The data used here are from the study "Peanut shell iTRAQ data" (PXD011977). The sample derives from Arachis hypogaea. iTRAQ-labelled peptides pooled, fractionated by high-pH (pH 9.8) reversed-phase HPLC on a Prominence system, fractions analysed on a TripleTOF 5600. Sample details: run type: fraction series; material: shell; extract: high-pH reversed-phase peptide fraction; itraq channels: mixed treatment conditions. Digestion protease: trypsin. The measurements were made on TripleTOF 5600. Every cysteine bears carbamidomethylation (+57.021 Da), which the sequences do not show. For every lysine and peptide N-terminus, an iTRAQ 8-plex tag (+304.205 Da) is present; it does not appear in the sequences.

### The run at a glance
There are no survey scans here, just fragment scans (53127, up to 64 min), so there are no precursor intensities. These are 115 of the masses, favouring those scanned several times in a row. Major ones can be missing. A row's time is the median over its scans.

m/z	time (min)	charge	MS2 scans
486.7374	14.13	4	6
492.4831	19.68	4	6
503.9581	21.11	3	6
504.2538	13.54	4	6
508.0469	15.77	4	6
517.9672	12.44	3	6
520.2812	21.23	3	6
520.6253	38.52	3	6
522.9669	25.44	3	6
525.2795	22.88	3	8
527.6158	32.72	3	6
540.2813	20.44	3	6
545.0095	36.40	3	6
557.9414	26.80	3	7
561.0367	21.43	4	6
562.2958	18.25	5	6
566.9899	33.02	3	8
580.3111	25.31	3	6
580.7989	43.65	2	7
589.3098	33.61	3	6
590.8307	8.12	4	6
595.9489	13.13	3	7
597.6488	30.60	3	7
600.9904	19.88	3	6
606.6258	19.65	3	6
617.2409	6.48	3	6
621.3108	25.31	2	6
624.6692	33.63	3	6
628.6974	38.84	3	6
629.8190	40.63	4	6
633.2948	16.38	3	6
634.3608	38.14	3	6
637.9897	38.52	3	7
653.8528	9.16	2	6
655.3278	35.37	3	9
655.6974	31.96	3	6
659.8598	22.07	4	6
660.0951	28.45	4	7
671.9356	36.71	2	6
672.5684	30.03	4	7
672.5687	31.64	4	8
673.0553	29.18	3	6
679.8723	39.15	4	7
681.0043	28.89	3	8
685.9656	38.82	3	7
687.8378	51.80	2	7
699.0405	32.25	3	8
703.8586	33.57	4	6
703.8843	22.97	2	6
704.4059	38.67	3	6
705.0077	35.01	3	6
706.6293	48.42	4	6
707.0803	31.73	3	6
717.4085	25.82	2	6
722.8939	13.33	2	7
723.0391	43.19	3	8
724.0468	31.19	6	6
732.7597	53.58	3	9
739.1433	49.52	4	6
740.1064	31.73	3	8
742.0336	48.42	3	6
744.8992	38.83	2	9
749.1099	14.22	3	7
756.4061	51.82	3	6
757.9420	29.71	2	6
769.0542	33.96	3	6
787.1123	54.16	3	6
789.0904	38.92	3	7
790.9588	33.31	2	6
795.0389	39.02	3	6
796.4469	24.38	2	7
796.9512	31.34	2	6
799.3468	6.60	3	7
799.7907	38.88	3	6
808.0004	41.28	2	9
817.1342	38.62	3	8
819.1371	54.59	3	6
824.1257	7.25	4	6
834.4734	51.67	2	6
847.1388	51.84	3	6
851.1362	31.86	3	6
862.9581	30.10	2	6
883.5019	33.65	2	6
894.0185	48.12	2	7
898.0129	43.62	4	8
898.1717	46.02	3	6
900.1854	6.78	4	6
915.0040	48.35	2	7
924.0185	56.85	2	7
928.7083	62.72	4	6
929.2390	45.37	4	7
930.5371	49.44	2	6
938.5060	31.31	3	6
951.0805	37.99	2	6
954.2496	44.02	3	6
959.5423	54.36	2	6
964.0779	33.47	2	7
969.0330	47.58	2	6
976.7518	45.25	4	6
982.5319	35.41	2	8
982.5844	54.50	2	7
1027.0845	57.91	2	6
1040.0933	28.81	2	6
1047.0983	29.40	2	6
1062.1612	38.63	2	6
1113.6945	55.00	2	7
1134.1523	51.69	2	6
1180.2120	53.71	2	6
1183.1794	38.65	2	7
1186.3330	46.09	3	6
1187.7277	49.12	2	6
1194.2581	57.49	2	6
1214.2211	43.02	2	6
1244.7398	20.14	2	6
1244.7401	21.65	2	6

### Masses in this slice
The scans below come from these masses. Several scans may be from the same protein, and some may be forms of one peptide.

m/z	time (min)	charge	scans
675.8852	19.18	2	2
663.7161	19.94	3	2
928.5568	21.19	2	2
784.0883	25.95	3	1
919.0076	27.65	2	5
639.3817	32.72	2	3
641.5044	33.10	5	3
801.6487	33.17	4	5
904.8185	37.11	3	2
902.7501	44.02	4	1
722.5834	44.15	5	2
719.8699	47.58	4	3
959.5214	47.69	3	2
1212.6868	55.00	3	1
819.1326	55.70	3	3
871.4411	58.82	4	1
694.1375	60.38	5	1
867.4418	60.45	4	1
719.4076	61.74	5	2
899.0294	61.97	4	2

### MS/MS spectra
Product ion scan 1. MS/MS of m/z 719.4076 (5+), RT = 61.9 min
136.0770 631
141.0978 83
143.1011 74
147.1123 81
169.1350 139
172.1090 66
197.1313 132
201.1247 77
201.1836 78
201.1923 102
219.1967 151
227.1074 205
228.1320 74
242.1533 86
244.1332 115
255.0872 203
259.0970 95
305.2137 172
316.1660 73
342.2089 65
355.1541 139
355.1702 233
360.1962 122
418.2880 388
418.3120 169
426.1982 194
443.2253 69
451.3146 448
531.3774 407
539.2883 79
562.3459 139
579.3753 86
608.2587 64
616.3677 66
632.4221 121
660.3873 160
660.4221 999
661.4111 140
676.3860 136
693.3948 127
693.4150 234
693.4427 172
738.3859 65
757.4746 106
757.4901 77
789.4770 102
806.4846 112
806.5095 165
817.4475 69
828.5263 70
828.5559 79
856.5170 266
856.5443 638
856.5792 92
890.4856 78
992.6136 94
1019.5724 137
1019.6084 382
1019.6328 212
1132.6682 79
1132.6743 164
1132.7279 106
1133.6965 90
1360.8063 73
Ion assignments: y1 +K 451.3146, y2 +Q 579.3753, y3 +N 693.4150, y4 +L 806.5095, y6 +SV 992.6136, b2 +LL 531.3774, b3 +E 660.4221, b4 +P 757.4746, b5 +V 856.5443, b6 +Y 1019.6084, b7 +L 1132.6743, b9 +VE 1360.8063, y2-NH3 562.3459, y3-NH3 676.3860, y4-NH3 789.4770, a3 632.4221, int(LN) 228.1320, int(QAPE) 426.1982, imm. Y 136.0770, tag ion 305.2137
Candidate: LLEPVYLVEIQAPEQALGGIYSVLNQK
Assignment confidence: 90%
From: Tr-type G domain-containing protein (Ahy_B08g091358, A0A444Y212)

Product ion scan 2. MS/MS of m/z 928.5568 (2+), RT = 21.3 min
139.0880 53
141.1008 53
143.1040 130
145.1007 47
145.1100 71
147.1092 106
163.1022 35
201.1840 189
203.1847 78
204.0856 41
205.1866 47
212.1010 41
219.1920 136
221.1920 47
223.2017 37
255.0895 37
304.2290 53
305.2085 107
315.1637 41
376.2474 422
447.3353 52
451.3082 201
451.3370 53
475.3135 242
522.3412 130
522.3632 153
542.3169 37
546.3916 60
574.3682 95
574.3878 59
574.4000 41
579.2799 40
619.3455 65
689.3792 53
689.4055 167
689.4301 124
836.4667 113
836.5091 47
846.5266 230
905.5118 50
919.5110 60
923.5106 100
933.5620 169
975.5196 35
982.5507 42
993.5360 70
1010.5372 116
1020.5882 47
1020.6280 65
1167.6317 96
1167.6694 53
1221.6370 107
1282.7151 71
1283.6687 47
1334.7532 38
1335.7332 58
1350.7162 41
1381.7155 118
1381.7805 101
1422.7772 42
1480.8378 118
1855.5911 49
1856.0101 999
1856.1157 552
Ion assignments: y2 +AK 522.3632, y5 +PNI 846.5266, y6 +S 933.5620, y7 +S 1020.5882, y8 +F 1167.6694, y9 +D 1282.7151, y10 +V 1381.7805, y11 +V 1480.8378, b1 +A 376.2474, b2 +V 475.3135, b3 +V 574.3878, b4 +D 689.4055, b5 +F 836.4667, b6 +S 923.5106, b7 +S 1010.5372, b9 +PN 1221.6370, b6-H2O 905.5118, a3 546.3916, a7 982.5507, tag ion 305.2085
Candidate: AVVDFSSPNIAK
Assignment confidence: 99%
From: arginine--tRNA ligase (Ahy_B07g087421, A0A444YC37)

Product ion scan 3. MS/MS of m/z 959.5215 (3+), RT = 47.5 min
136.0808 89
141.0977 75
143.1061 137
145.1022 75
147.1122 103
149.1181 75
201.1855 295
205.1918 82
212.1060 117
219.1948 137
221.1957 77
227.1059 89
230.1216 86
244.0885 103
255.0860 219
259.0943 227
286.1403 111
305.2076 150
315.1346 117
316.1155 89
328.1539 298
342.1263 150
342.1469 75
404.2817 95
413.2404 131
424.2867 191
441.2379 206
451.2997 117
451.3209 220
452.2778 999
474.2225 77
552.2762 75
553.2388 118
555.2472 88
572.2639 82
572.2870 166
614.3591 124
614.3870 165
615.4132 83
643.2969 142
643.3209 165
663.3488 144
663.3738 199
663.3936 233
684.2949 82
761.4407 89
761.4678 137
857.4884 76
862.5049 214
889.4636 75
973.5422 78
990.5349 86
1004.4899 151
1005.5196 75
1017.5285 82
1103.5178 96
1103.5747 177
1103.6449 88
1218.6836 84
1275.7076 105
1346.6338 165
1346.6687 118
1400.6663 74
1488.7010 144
Ion assignments: y1 +K 451.3209, y2 +Y 614.3870, y3 +F 761.4407, y4 +T 862.5049, y6 +LQ 1103.6449, y7 +D 1218.6836, y8 +G 1275.7076, b1 +F 452.2778, b3 +PN 663.3738, b5 +PE 889.4636, b6 +D 1004.4899, b7 +V 1103.5747, b9 +NE 1346.6687, b11 +AA 1488.7010, y5-NH3 973.5422, b10-NH3 1400.6663, a1 424.2867, int(IGD) 286.1403, int(PEDVN) 555.2472
Candidate: FPNPEDVNEAAIGDLQTFYK
Assignment confidence: 99%
From: arginine--tRNA ligase (Ahy_B07g087421, A0A444YC37)

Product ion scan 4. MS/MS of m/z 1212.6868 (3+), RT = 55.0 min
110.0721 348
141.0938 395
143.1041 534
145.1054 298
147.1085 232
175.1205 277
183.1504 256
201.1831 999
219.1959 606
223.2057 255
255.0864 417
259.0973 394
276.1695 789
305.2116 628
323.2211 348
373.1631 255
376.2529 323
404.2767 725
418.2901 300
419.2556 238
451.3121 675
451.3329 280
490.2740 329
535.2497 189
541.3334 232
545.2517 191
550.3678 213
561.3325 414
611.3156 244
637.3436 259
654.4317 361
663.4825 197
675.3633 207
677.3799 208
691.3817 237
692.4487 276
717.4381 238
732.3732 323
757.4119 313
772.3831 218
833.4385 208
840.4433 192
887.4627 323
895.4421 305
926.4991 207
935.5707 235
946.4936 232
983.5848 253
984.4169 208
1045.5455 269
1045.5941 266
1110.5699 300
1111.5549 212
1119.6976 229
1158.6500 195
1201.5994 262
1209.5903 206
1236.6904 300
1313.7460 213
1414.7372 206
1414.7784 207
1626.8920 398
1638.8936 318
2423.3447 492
Ion assignments: y1 +K 451.3121, b1 +V 404.2767, b2 +H 541.3334, b6 983.5848, b12 1638.8936, b15-H2O++ 926.4991, imm. H 110.0721, tag ion 305.2116
Candidate: VHILTDGRDVLDGSSVGFVETLENDLVK
Assignment confidence: 90%
From: a variant or close relative of 2,3-bisphosphoglycerate-independent phosphoglycerate mutase (Ahy_A04g018609, A0A445DE35)

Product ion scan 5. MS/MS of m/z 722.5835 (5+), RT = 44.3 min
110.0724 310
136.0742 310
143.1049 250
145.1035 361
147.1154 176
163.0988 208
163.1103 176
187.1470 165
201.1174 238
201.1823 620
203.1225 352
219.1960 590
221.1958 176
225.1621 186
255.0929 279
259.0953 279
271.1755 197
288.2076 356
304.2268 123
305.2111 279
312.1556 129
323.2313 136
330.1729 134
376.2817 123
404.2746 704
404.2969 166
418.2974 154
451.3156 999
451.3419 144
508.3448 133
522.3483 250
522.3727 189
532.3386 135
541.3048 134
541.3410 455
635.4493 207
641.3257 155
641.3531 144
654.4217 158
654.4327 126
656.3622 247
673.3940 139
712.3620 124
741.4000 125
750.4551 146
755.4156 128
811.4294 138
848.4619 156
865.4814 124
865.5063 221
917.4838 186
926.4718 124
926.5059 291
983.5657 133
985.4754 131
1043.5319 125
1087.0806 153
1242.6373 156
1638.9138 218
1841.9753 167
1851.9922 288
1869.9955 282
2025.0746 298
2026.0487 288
Ion assignments: y1 +K 451.3156, y2 +A 522.3483, y3 +L 635.4493, y4 +D 750.4551, y5 +N(deam) 865.4814, y17++ 1043.5319, b1 +V 404.2746, b2 +H 541.3410, b2++ 271.1755, b3 +I 654.4217, b6 +LTD 983.5657, b9++ +GRD 656.3622, b12 +VLD 1638.9138, b13++ +G 848.4619, b15 +SS 1869.9955, b17 +VG 2026.0487, b18++ +F 1087.0806, b12-NH3++ 811.4294, b15-H2O 1851.9922, b15-H2O++ 926.5059, b21-H2O++ 1242.6373, a1 376.2817, imm. H 110.0724, tag ion 305.2111
Candidate: VHILTDGRDVLDGSSVGFVETLEN(deam)DLAK
Assignment confidence: 90%
From: 2,3-bisphosphoglycerate-independent phosphoglycerate mutase (Ahy_A04g018609, A0A445DE35)

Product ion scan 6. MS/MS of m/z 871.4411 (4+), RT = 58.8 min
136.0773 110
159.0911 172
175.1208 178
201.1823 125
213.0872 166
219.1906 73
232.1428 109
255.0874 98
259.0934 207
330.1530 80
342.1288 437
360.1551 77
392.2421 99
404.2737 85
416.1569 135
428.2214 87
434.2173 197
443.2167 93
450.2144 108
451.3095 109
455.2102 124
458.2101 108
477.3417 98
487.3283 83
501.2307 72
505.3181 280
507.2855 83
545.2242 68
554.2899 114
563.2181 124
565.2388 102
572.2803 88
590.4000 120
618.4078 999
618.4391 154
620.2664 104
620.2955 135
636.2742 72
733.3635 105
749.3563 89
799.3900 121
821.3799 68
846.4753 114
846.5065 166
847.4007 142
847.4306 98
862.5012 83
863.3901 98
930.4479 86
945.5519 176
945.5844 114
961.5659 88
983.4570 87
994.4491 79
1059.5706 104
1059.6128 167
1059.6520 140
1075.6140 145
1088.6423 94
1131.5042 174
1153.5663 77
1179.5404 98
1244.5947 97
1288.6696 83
Ion assignments: y1 +R 175.1208, y2 +G 232.1428, y4 +AM(ox) 450.2144, y5 +D 565.2388, y6 +A 636.2742, y7 +L 749.3563, y8 +N 863.3901, y9 +M 994.4491, b1 +S 392.2421, b3 +LL 618.4078, b5 +PM 846.5065, b6 +V 945.5844, b7 +N 1059.6128, y6-CH4SO 572.2803, y9-CH4SO 930.4479, y12-CH4SO 1244.5947, a2 477.3417, int(PDE) 342.1288, int(GGWD) 416.1569, int(PDEI) 455.2102, imm. W 159.0911
Candidate: SLLPMVNPDEIVFGGWDISNMNLADAM(ox)GR
Assignment confidence: 85%
Next best: other, 15%
From: inositol-3-phosphate synthase (Ahy_A03g011898, A0A444ZX63)

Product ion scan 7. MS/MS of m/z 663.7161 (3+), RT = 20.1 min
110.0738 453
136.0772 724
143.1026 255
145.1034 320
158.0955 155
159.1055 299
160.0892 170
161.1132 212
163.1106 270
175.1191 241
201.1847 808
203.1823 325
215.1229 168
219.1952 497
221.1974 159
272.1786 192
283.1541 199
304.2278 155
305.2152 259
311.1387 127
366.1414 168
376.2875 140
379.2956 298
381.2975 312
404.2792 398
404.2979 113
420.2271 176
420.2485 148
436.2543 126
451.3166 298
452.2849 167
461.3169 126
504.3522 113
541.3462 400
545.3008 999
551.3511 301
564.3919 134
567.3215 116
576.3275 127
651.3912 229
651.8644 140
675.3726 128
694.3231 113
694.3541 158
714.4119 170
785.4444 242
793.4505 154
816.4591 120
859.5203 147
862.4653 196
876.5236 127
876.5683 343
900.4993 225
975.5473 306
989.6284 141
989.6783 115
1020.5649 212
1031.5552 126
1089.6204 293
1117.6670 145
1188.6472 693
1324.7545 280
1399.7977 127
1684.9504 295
Ion assignments: y1 +R 175.1191, y5 876.5683, y6 +L 989.6284, y11++ 793.4505, b1 +V 404.2792, b2 +F 551.3511, b3 +Y 714.4119, b4 +A 785.4444, b10++ 859.5203, y1-NH3 158.0955, a1 376.2875, imm. Y 136.0772
Candidate: VFYASQLTAKPR
Assignment confidence: 99%
From: Tr-type G domain-containing protein (Ahy_B08g091358, A0A444Y212)

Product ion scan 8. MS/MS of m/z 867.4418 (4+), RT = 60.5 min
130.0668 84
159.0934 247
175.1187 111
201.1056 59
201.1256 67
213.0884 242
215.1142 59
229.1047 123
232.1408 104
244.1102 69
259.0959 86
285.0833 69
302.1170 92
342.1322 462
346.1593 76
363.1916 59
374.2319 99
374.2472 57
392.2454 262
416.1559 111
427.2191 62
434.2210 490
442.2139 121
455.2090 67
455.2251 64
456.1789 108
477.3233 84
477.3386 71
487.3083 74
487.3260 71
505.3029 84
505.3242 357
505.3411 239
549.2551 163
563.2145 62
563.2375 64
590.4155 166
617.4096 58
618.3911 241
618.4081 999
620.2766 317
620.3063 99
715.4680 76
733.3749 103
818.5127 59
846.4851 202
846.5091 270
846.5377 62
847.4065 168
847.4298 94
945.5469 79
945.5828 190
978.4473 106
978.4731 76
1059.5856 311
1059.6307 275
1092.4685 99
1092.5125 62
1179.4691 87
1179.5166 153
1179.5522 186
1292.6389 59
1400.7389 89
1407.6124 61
Compared with scan 6, this peptide measures about 16.00 Da lighter. The peaks in common include scan 6's b1, b3, b5, b6, b7, y1 and y2. Shifted by that mass: that scan's y4 to 434.2210, y5 to 549.2551, y6 to 620.2766, y7 to 733.3749, y8 to 847.4065.
Ion assignments: y1 +R 175.1187, y2 +G 232.1408, y4 +AM 434.2210, y5 +D 549.2551, y6 +A 620.2766, y7 +L 733.3749, y8 +N 847.4065, y9 +M 978.4473, y10 +N 1092.5125, y11 +S 1179.5166, y13 +DI 1407.6124, b1 +S 392.2454, b2 +L 505.3242, b3 +L 618.4081, b4 +P 715.4680, b5 +M 846.5091, b6 +V 945.5828, b7 +N 1059.6307, b10 +PDE 1400.7389, y2-NH3 215.1142, y3-NH3 346.1593, b2-H2O 487.3260, a2 477.3386, a3 590.4155, a5 818.5127, int(IS) 201.1256, int(PD) 213.0884, int(GW) 244.1102, int(PDE) 342.1322, int(GGWD) 416.1559, int(PMVN) 442.2139, imm. W 159.0934
Candidate: SLLPMVNPDEIVFGGWDISNMNLADAMGR
Assignment confidence: 99%
From: inositol-3-phosphate synthase (Ahy_A03g011898, A0A444ZX63)

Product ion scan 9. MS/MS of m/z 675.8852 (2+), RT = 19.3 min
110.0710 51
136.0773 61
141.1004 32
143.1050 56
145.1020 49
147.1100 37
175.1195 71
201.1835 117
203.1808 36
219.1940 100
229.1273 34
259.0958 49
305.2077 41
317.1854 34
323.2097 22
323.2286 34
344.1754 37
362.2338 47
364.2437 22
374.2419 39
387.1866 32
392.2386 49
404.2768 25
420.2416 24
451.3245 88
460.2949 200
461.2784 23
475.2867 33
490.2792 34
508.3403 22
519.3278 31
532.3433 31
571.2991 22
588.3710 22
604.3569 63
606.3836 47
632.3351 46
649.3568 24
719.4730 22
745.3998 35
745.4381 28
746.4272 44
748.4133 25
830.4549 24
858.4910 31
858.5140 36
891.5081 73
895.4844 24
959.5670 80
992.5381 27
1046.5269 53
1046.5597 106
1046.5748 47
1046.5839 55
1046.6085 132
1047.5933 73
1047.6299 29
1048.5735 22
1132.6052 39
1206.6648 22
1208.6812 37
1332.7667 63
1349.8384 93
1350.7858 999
Ion assignments: y1 +R 175.1195, y4 +TLA 460.2949, y6 +GD 632.3351, y7 +I 745.4381, y8 +I 858.5140, y9 +T 959.5670, b1 +S 392.2386, b3 +TI 606.3836, b4 +I 719.4730, b6 +GD 891.5081, b7 +T 992.5381, y2-NH3 229.1273, b2-H2O 475.2867, b3-H2O 588.3710, a1 364.2437
Candidate: STIIGDTLAR
Assignment confidence: 99%
From: arginine--tRNA ligase (Ahy_B07g087421, A0A444YC37)

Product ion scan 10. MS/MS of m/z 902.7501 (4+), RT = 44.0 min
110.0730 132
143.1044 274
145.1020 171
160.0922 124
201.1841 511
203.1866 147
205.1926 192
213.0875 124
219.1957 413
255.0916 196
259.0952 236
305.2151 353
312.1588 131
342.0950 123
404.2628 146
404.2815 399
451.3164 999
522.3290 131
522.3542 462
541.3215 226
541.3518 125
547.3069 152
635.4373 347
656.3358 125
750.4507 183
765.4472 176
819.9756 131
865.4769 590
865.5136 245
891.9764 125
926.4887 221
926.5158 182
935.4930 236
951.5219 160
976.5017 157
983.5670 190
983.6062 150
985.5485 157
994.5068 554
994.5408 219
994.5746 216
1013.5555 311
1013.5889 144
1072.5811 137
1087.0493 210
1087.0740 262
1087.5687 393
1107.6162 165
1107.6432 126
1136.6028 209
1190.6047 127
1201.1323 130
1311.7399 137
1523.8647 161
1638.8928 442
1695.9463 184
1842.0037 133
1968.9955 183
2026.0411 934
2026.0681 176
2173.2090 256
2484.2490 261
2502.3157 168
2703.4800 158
Compared with scan 5, this peptide measures about 0.91 Da lighter. Recurring here: that scan's b1, b6, b12, b17, b18++, y1, y2 and y3.
Ion assignments: y1 +K 451.3164, y2 +A 522.3542, y3 +L 635.4373, b1 +V 404.2815, b6 983.5670, b9 +GRD 1311.7399, b11 +VL 1523.8647, b12 +D 1638.8928, b12++ 819.9756, b13 +G 1695.9463, b14++ +S 891.9764, b15++ +S 935.4930, b17 +VG 2026.0681, b17++ 1013.5555, b18++ +F 1087.0740, b19++ +V 1136.6028, b20++ +E 1201.1323, b21 +T 2502.3157, y16-H2O++ 976.5017, b15-H2O++ 926.4887, imm. H 110.0730, b18++ isotope 1087.5687
Candidate: VHILTDGRDVLDGSSVGFVETLENDLAK
Assignment confidence: 99%
From: 2,3-bisphosphoglycerate-independent phosphoglycerate mutase (Ahy_A04g018609, A0A445DE35)

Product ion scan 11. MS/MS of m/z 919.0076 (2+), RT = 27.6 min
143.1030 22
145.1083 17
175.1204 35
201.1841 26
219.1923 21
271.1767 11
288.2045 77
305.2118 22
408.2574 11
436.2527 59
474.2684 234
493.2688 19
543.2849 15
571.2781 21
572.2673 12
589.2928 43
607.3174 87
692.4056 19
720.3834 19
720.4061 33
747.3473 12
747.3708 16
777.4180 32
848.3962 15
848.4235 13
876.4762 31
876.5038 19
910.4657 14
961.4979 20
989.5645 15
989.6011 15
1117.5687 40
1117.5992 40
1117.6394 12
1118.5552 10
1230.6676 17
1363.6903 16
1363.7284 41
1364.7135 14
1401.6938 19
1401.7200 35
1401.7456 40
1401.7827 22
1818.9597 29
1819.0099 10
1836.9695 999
Ion assignments: y1 +R 175.1204, y2 +I 288.2045, y4 +GE 474.2684, y11 1117.5992, y12 +I 1230.6676, y14 +GN 1401.7456, b1 +M 436.2527, b2 +G 493.2688, b3 +N 607.3174, b4 +I 720.4061, b11 1363.7284, y2-NH3 271.1767, y5-H2O 543.2849, a1 408.2574, a4 692.4056, precursor-NH3++ 910.4657, tag ion 305.2118
Candidate: MGNISPLTGTSGEIR
Assignment confidence: 90%
Next best: MGNIGVLTGTNGEIR with an M+1 precursor, 5%
More than one sequence is compatible with the scan.
From: Peroxidase (Ahy_A08g039956, A0A445BYE3)

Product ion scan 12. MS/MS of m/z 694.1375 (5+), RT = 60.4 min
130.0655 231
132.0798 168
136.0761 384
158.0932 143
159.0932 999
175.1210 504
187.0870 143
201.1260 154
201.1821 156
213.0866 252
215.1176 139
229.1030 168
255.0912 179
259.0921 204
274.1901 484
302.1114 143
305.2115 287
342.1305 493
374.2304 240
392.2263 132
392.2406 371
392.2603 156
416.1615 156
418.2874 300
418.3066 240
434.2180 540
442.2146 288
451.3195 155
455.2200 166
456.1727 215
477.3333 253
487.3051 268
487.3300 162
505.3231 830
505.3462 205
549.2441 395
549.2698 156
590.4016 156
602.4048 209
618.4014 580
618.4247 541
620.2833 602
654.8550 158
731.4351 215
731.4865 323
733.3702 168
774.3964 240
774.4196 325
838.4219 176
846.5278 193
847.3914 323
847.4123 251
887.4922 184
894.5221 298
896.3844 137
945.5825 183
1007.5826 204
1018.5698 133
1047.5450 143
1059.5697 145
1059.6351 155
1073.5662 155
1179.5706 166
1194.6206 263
The same neutral mass as scan 8, at another charge and at about the same time. Shared peaks include scan 8's b6, b7, y1, y4, y5, y6, y7 and y8.
Ion assignments: y1 +R 175.1210, y4 +AMG 434.2180, y5 +D 549.2441, y6 +A 620.2833, y7 +L 733.3702, y8 +N 847.4123, b1 +S 392.2406, b2 +L 505.3231, b3 +L 618.4014, b6 +PMV 945.5825, b7 +N 1059.6351, y1-NH3 158.0932, y2-NH3 215.1176, a2 477.3333, int(PDE) 342.1305, int(PMVN) 442.2146, int(NPDE) 456.1727, imm. W 159.0932, tag ion 305.2115
Candidate: SLLPMVNPDEIVFGGWDISNMNLADAMGR
Assignment confidence: 90%
From: inositol-3-phosphate synthase (Ahy_A03g011898, A0A444ZX63)

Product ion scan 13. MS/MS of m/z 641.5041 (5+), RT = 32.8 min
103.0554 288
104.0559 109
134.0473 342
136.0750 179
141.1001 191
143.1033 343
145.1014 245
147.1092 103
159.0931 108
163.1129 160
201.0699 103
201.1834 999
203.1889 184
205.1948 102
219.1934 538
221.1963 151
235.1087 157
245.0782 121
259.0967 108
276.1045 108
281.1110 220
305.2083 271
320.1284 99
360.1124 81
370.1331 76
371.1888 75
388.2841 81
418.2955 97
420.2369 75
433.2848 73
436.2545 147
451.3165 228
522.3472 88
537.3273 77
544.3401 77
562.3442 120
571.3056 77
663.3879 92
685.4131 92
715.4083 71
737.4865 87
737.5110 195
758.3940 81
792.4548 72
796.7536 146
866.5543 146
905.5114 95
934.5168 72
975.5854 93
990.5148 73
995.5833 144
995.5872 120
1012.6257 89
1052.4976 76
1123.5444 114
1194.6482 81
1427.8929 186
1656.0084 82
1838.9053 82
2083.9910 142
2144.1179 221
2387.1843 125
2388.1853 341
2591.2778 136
Ion assignments: y1 +D 134.0473, y2 +F 281.1110, b1 +K 737.5110, b2 +E 866.5543, b3 +E 995.5872, b4 +K 1427.8929, b6 +VE 1656.0084, b10 2144.1179, b11+++ +E 758.3940, b12 +D 2388.1853, b12+++ 796.7536
Candidate: KEEKVEEEDDEDFGMSLFD
Assignment confidence: 99%
From: 60S acidic ribosomal protein P3 (Ahy_A10g050391, A0A445B993)

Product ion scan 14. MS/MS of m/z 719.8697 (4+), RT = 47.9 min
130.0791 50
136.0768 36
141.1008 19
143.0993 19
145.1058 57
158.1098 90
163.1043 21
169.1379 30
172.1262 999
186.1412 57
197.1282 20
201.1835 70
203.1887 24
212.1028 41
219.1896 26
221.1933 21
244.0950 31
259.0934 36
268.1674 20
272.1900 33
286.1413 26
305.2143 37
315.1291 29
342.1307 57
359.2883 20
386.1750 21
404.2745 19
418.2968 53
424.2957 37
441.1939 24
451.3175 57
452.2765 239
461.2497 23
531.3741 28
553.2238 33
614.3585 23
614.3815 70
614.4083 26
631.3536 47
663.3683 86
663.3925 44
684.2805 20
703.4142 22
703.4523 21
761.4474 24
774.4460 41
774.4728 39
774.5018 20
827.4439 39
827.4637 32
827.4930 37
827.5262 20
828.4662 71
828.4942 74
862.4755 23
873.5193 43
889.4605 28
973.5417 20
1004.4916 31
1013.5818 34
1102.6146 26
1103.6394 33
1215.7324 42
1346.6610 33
Same neutral mass as scan 3, in a different charge state and at about the same time. The peaks in common include scan 3's b3, b5, b6, b9, y1, y2, y3 and y6.
Ion assignments: y1 +K 451.3175, y2 +Y 614.3815, y3 +F 761.4474, y6 +LQT 1103.6394, b1 +F 452.2765, b3 +PN 663.3683, b5 +PE 889.4605, b6 +D 1004.4916, b9 +VNE 1346.6610, y5-NH3 973.5417, imm. Y 136.0768, tag ion 305.2143
Candidate: FPNPEDVNEAAIGDLQTFYK
Assignment confidence: 90%
From: arginine--tRNA ligase (Ahy_B07g087421, A0A444YC37)

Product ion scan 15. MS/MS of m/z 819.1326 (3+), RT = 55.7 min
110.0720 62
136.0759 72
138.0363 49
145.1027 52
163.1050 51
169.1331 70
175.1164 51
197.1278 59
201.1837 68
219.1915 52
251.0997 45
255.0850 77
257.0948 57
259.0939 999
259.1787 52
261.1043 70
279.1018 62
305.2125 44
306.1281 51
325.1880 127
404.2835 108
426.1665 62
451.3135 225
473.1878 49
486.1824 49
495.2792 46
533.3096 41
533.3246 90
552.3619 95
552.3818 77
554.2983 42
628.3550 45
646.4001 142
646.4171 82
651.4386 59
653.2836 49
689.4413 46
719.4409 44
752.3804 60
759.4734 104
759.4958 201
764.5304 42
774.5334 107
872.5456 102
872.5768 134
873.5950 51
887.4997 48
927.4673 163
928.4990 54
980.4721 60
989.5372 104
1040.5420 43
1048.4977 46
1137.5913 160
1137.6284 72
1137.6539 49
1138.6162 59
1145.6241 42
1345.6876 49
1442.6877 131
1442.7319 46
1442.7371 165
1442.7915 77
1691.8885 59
Ion assignments: y1 +K 451.3135, y2 +T 552.3619, y3 +V 651.4386, y4 +I 764.5304, b8 989.5372, b10 +VG 1145.6241, b15 1691.8885, tag ion 305.2125
Candidate: SLVDVGGGVGAVMNMIVTK
Assignment confidence: 90%
From: caffeate O-methyltransferase (Ahy_A10g048910, A0A445B683)

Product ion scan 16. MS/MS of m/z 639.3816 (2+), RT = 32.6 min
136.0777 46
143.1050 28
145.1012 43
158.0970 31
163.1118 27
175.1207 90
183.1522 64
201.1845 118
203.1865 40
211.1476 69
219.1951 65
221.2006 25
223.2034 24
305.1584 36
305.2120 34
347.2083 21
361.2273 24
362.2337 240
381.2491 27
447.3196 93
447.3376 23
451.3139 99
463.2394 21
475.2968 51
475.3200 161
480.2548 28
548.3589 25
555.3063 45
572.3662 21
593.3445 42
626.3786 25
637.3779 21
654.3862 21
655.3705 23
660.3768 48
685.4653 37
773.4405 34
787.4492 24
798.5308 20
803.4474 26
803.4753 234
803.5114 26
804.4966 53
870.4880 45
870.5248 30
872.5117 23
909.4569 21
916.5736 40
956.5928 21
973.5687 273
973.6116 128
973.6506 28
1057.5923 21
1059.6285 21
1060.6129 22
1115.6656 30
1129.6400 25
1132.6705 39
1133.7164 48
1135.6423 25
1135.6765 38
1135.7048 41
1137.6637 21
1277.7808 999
Ion assignments: y1 +R 175.1207, y4 +GTF 480.2548, y5 +I 593.3445, y7 +PI 803.4753, y8 +L 916.5736, b1 +G 362.2337, b2 +L 475.3200, b3 +P 572.3662, b4 +I 685.4653, b5 +I 798.5308, b7 +GT 956.5928, y2-NH3 305.1584, a2 447.3196, precursor 1277.7808, int(PIIG) 381.2491, tag ion 305.2120
Candidate: GLPIIGTFR
Assignment confidence: 99%
From: acetyl-CoA C-acyltransferase (Ahy_A02g007440, A0A445EC89)

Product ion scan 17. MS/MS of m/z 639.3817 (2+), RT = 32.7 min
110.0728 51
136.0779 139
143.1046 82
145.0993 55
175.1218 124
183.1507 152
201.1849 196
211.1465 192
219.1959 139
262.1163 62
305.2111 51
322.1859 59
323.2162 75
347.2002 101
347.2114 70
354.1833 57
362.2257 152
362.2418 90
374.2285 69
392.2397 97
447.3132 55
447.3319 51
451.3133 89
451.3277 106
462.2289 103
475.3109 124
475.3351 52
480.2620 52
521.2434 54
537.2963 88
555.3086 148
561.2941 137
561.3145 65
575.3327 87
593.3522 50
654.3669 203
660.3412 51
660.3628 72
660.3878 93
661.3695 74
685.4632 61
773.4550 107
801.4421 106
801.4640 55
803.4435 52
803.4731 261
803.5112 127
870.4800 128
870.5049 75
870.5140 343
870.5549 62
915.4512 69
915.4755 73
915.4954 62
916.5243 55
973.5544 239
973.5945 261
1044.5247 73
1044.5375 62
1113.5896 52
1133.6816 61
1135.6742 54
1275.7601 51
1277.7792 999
The same precursor as scan 16 and at about the same time. Recurring here: that scan's b1, b2, b4, y1, y4, y5 and y7.
Ion assignments: y1 +R 175.1218, y2 +F 322.1859, y4 +GT 480.2620, y5 +I 593.3522, y7 +PI 803.4731, b1 +G 362.2418, b2 +L 475.3109, b4 +PI 685.4632, y5-H2O 575.3327, a2 447.3319
Candidate: GLPIIGTFR
Assignment confidence: 90%
From: acetyl-CoA C-acyltransferase (Ahy_A02g007440, A0A445EC89)
Likely also present: SYVFNEPLVVDATR (3+), giving y7 773.4550, y8 870.5140, b5 915.4954, b6 1044.5375

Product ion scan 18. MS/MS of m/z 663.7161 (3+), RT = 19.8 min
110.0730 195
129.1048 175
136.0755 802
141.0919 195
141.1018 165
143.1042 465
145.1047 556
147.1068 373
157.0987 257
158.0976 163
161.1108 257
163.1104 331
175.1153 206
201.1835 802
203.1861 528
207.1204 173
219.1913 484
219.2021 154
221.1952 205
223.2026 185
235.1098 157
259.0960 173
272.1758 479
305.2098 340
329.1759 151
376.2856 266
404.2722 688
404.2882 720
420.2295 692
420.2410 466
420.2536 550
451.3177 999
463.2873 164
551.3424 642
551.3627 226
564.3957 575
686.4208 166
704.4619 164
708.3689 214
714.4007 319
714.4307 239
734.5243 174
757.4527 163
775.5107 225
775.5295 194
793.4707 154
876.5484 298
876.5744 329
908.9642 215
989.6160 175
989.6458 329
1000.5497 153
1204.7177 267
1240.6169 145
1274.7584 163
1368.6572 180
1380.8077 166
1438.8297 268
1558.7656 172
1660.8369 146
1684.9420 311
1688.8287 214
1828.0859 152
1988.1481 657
Same precursor as scan 7 and at about the same time. Shared peaks include that scan's b1, b2, b3, y5 and y6.
Ion assignments: y2 +PR 272.1758, y3 +K 704.4619, y4 +A 775.5107, y5 +T 876.5484, y6 +L 989.6458, y8 +SQ 1204.7177, y10 +YA 1438.8297, b1 +V 404.2882, b2 +F 551.3424, b3 +Y 714.4007, b6 +ASQ 1000.5497, a1 376.2856, a3 686.4208, imm. Y 136.0755, tag ion 305.2098
Candidate: VFYASQLTAKPR
Assignment confidence: 99%
From: Tr-type G domain-containing protein (Ahy_B08g091358, A0A444Y212)

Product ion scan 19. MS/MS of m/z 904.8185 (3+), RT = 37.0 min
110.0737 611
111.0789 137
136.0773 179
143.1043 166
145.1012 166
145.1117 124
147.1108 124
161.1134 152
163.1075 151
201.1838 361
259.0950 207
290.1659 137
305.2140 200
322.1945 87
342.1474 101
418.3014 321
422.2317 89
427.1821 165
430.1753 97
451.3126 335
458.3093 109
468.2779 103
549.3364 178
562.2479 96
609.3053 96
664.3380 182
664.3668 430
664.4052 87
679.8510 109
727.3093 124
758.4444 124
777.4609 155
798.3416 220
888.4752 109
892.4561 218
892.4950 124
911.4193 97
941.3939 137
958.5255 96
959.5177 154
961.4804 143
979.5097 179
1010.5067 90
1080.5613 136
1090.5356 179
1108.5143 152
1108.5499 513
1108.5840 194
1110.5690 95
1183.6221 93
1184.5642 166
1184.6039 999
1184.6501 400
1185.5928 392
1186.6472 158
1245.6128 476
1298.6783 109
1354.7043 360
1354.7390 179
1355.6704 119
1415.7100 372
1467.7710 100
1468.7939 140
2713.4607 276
Ion assignments: y4 458.3093, y6 +YH 758.4444, y8 +AE 958.5255, y10 +PE 1184.6039, y12 +GI 1354.7043, y13 +L 1467.7710, b1 +L 418.3014, b2 +M 549.3364, b3 +D 664.3668, b4 +I 777.4609, b6 +DS 979.5097, b7 +E 1108.5499, b8 +H 1245.6128, b9++ +L 679.8510, b10 +G 1415.7100, b6-H2O 961.4804, b7-H2O 1090.5356, a7 1080.5613, int(PEAE) 427.1821, int(EYH) 430.1753, int(PEAEYH) 727.3093, imm. H 110.0737, imm. Y 136.0773, tag ion 305.2140, imm. H isotope 111.0789
Candidate: LMDIDSEHLGIPEAEYHAIVR
Assignment confidence: 99%
From: DNA sliding clamp PCNA (Ahy_A06g026732, A0A445CLH1)

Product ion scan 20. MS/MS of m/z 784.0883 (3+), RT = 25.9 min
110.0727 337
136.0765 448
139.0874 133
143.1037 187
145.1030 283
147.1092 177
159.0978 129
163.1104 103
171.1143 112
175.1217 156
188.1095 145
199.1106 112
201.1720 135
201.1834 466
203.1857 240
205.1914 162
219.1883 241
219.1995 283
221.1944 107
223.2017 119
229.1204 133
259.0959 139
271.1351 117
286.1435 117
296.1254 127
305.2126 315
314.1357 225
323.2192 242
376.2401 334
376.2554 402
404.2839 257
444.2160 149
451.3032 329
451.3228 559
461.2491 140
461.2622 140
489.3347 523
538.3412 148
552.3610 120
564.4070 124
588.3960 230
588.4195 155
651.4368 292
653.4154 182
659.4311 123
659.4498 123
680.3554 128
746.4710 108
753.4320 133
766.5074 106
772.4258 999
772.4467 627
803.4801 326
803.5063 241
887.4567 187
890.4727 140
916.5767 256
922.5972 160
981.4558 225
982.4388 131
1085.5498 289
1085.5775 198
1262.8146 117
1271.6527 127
Ion assignments: y1 +R 175.1217, y4 +ASQ 461.2491, y7 +PTI 772.4258, y8 +D 887.4567, y10 +PT 1085.5498, b1 +A 376.2554, b2 +L 489.3347, b3 +V 588.3960, b4 +A 659.4311, b5 +S 746.4710, b6 +G 803.4801, b7 +I 916.5767, y4-NH3 444.2160, int(PTD-H2O) 296.1254, int(PTD) 314.1357, imm. Y 136.0765, tag ion 305.2126
Candidate: ALVASGIYGEPTDPTIASQR
Assignment confidence: 50%
Next best: ALVASGLYGEPTDPTIASQR, 50%
The I/L forms fit the peaks equally well.
From: DNA polymerase alpha subunit B (Ahy_B10g101636, A0A444X037)

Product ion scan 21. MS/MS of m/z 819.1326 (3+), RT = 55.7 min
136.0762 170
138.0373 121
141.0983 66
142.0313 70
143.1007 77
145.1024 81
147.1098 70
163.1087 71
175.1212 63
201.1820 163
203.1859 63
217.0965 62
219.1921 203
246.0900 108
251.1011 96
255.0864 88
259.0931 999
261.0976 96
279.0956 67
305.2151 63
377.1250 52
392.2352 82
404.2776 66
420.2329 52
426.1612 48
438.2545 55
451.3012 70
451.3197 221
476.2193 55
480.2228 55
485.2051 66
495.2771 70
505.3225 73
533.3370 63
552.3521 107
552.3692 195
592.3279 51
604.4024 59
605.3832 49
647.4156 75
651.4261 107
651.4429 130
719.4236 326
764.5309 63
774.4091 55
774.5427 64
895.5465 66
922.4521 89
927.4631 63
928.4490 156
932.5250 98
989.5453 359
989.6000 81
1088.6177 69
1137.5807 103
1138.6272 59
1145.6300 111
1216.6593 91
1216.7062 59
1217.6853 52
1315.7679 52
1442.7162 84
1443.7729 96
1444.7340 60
Same precursor as scan 15 and at about the same time. Recurring here: that scan's b8, b10, y1, y2, y3 and y4.
Ion assignments: y1 +K 451.3197, y2 +T 552.3692, y3 +V 651.4261, y4 +I 764.5309, y5 +M 895.5465, b2 +SL 505.3225, b3 +V 604.4024, b4 +D 719.4236, b7 +VGG 932.5250, b8 +G 989.5453, b9 +V 1088.6177, b10 +G 1145.6300, b11 +A 1216.7062, b12 +V 1315.7679
Candidate: SLVDVGGGVGAVMNMIVTK
Assignment confidence: 99%
From: caffeate O-methyltransferase (Ahy_A10g048910, A0A445B683)

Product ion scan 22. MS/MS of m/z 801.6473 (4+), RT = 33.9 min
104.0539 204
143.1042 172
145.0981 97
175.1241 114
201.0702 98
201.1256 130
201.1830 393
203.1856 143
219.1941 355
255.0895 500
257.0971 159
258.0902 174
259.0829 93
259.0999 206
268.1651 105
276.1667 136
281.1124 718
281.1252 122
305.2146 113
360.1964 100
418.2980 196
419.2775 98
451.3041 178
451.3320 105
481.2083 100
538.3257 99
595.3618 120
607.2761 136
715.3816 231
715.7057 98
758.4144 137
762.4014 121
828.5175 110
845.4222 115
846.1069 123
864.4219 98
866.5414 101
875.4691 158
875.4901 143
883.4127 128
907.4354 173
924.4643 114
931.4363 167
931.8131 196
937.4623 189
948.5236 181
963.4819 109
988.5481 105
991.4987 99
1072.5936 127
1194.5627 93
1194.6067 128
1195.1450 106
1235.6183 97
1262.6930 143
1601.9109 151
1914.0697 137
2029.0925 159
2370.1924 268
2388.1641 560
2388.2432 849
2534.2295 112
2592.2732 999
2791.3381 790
Ion assignments: y2 +FD 281.1124, b2 +KE 866.5414, b6++ 828.5175, b8 +EE 1914.0697, b9 +D 2029.0925, b10++ +D 1072.5936, b10+++ 715.3816, b11+++ +E 758.4144, b12 +D 2388.2432, b12++ 1194.6067, b14 +FG 2592.2732, b16+++ +MS 937.4623, b12-H2O 2370.1924, imm. M 104.0539
Candidate: KEEKVEEEDDEDFGMSLFD
Assignment confidence: 99%
From: 60S acidic ribosomal protein P3 (Ahy_A10g050391, A0A445B993)

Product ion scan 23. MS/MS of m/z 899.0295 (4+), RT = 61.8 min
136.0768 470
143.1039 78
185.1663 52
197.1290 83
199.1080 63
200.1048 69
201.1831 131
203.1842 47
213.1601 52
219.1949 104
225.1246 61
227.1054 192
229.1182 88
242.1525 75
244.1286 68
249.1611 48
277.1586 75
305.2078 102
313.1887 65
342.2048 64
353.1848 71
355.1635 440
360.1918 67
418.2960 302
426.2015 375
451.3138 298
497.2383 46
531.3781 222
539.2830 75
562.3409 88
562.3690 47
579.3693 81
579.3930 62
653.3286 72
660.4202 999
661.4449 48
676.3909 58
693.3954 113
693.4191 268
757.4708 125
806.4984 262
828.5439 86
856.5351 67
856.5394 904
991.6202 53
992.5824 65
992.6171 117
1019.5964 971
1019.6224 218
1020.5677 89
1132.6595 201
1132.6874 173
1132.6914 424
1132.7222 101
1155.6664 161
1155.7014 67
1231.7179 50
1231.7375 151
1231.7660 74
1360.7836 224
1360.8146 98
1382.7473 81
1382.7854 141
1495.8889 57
Same neutral mass as scan 1, in a different charge state and at about the same time. The peaks in common include that scan's b6, b7, b9, y1, y2, y3, y4 and y6.
Ion assignments: y1 +K 451.3138, y2 +Q 579.3693, y3 +N 693.4191, y4 +L 806.4984, y6 +SV 992.6171, y7 +Y 1155.6664, y10 +GGI 1382.7854, y11 +L 1495.8889, b1 +L 418.2960, b2 +L 531.3781, b3 +E 660.4202, b4 +P 757.4708, b5 +V 856.5394, b6 +Y 1019.5964, b7 +L 1132.6914, b8 +V 1231.7660, b9 +E 1360.8146, y2-NH3 562.3409, y3-NH3 676.3909, a5 828.5439, int(PV) 197.1290, int(LV) 213.1601, int(VE) 229.1182, int(PVY) 360.1918, int(PEQAL) 539.2830, imm. Y 136.0768
Candidate: LLEPVYLVEIQAPEQALGGIYSVLNQK
Assignment confidence: 99%
From: Tr-type G domain-containing protein (Ahy_B08g091358, A0A444Y212)

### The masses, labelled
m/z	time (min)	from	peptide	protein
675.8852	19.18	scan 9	STIIGDTLAR	arginine--tRNA ligase (A0A444YC37)
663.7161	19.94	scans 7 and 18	VFYASQLTAKPR	Tr-type G domain-containing protein (A0A444Y212)
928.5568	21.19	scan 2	AVVDFSSPNIAK	arginine--tRNA ligase (A0A444YC37)
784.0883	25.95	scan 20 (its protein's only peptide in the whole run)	ALVASGIYGEPTDPTIASQR (I or L uncertain)	DNA polymerase alpha subunit B (A0A444X037) (rests on one peptide)
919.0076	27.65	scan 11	MGNISPLTGTSGEIR	Peroxidase (A0A445BYE3)
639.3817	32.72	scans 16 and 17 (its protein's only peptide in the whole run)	GLPIIGTFR	acetyl-CoA C-acyltransferase (A0A445EC89) (rests on one peptide)
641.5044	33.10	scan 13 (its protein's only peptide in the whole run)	KEEKVEEEDDEDFGMSLFD	60S acidic ribosomal protein P3 (A0A445B993) (rests on one peptide)
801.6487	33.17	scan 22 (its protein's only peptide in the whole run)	KEEKVEEEDDEDFGMSLFD	60S acidic ribosomal protein P3 (A0A445B993) (rests on one peptide)
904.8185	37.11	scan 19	LMDIDSEHLGIPEAEYHAIVR	DNA sliding clamp PCNA (A0A445CLH1)
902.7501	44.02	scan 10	VHILTDGRDVLDGSSVGFVETLENDLAK	2,3-bisphosphoglycerate-independent phosphoglycerate mutase (A0A445DE35)
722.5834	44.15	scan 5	VHILTDGRDVLDGSSVGFVETLEN(deam)DLAK	2,3-bisphosphoglycerate-independent phosphoglycerate mutase (A0A445DE35)
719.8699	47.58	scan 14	FPNPEDVNEAAIGDLQTFYK	arginine--tRNA ligase (A0A444YC37)
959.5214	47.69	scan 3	FPNPEDVNEAAIGDLQTFYK	arginine--tRNA ligase (A0A444YC37)
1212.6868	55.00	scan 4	VHILTDGRDVLDGSSVGFVETLENDLVK	a variant or close relative of 2,3-bisphosphoglycerate-independent phosphoglycerate mutase (A0A445DE35)
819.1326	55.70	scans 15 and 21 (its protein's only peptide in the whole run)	SLVDVGGGVGAVMNMIVTK	caffeate O-methyltransferase (A0A445B683) (rests on one peptide)
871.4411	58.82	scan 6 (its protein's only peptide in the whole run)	SLLPMVNPDEIVFGGWDISNMNLADAM(ox)GR	inositol-3-phosphate synthase (A0A444ZX63) (rests on one peptide)
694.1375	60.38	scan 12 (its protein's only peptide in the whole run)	SLLPMVNPDEIVFGGWDISNMNLADAMGR	inositol-3-phosphate synthase (A0A444ZX63) (rests on one peptide)
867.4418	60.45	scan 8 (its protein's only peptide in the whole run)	SLLPMVNPDEIVFGGWDISNMNLADAMGR	inositol-3-phosphate synthase (A0A444ZX63) (rests on one peptide)
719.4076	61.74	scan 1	LLEPVYLVEIQAPEQALGGIYSVLNQK	Tr-type G domain-containing protein (A0A444Y212)
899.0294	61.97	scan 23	LLEPVYLVEIQAPEQALGGIYSVLNQK	Tr-type G domain-containing protein (A0A444Y212)

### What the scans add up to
- Scans 1, 7, 18 and 23: 2 peptides of Tr-type G domain-containing protein (Ahy_B08g091358, A0A444Y212). These scans cover residues 842-880 of its 972 residues.
- Scans 2, 3, 9 and 14: 3 peptides of arginine--tRNA ligase (Ahy_B07g087421, A0A444YC37). These scans cover residues 188-199, 208-217 and 250-269 of its 648 residues.
- Scans 4, 5 and 10: 2 peptides of 2,3-bisphosphoglycerate-independent phosphoglycerate mutase (Ahy_A04g018609, A0A445DE35) or of its close relatives.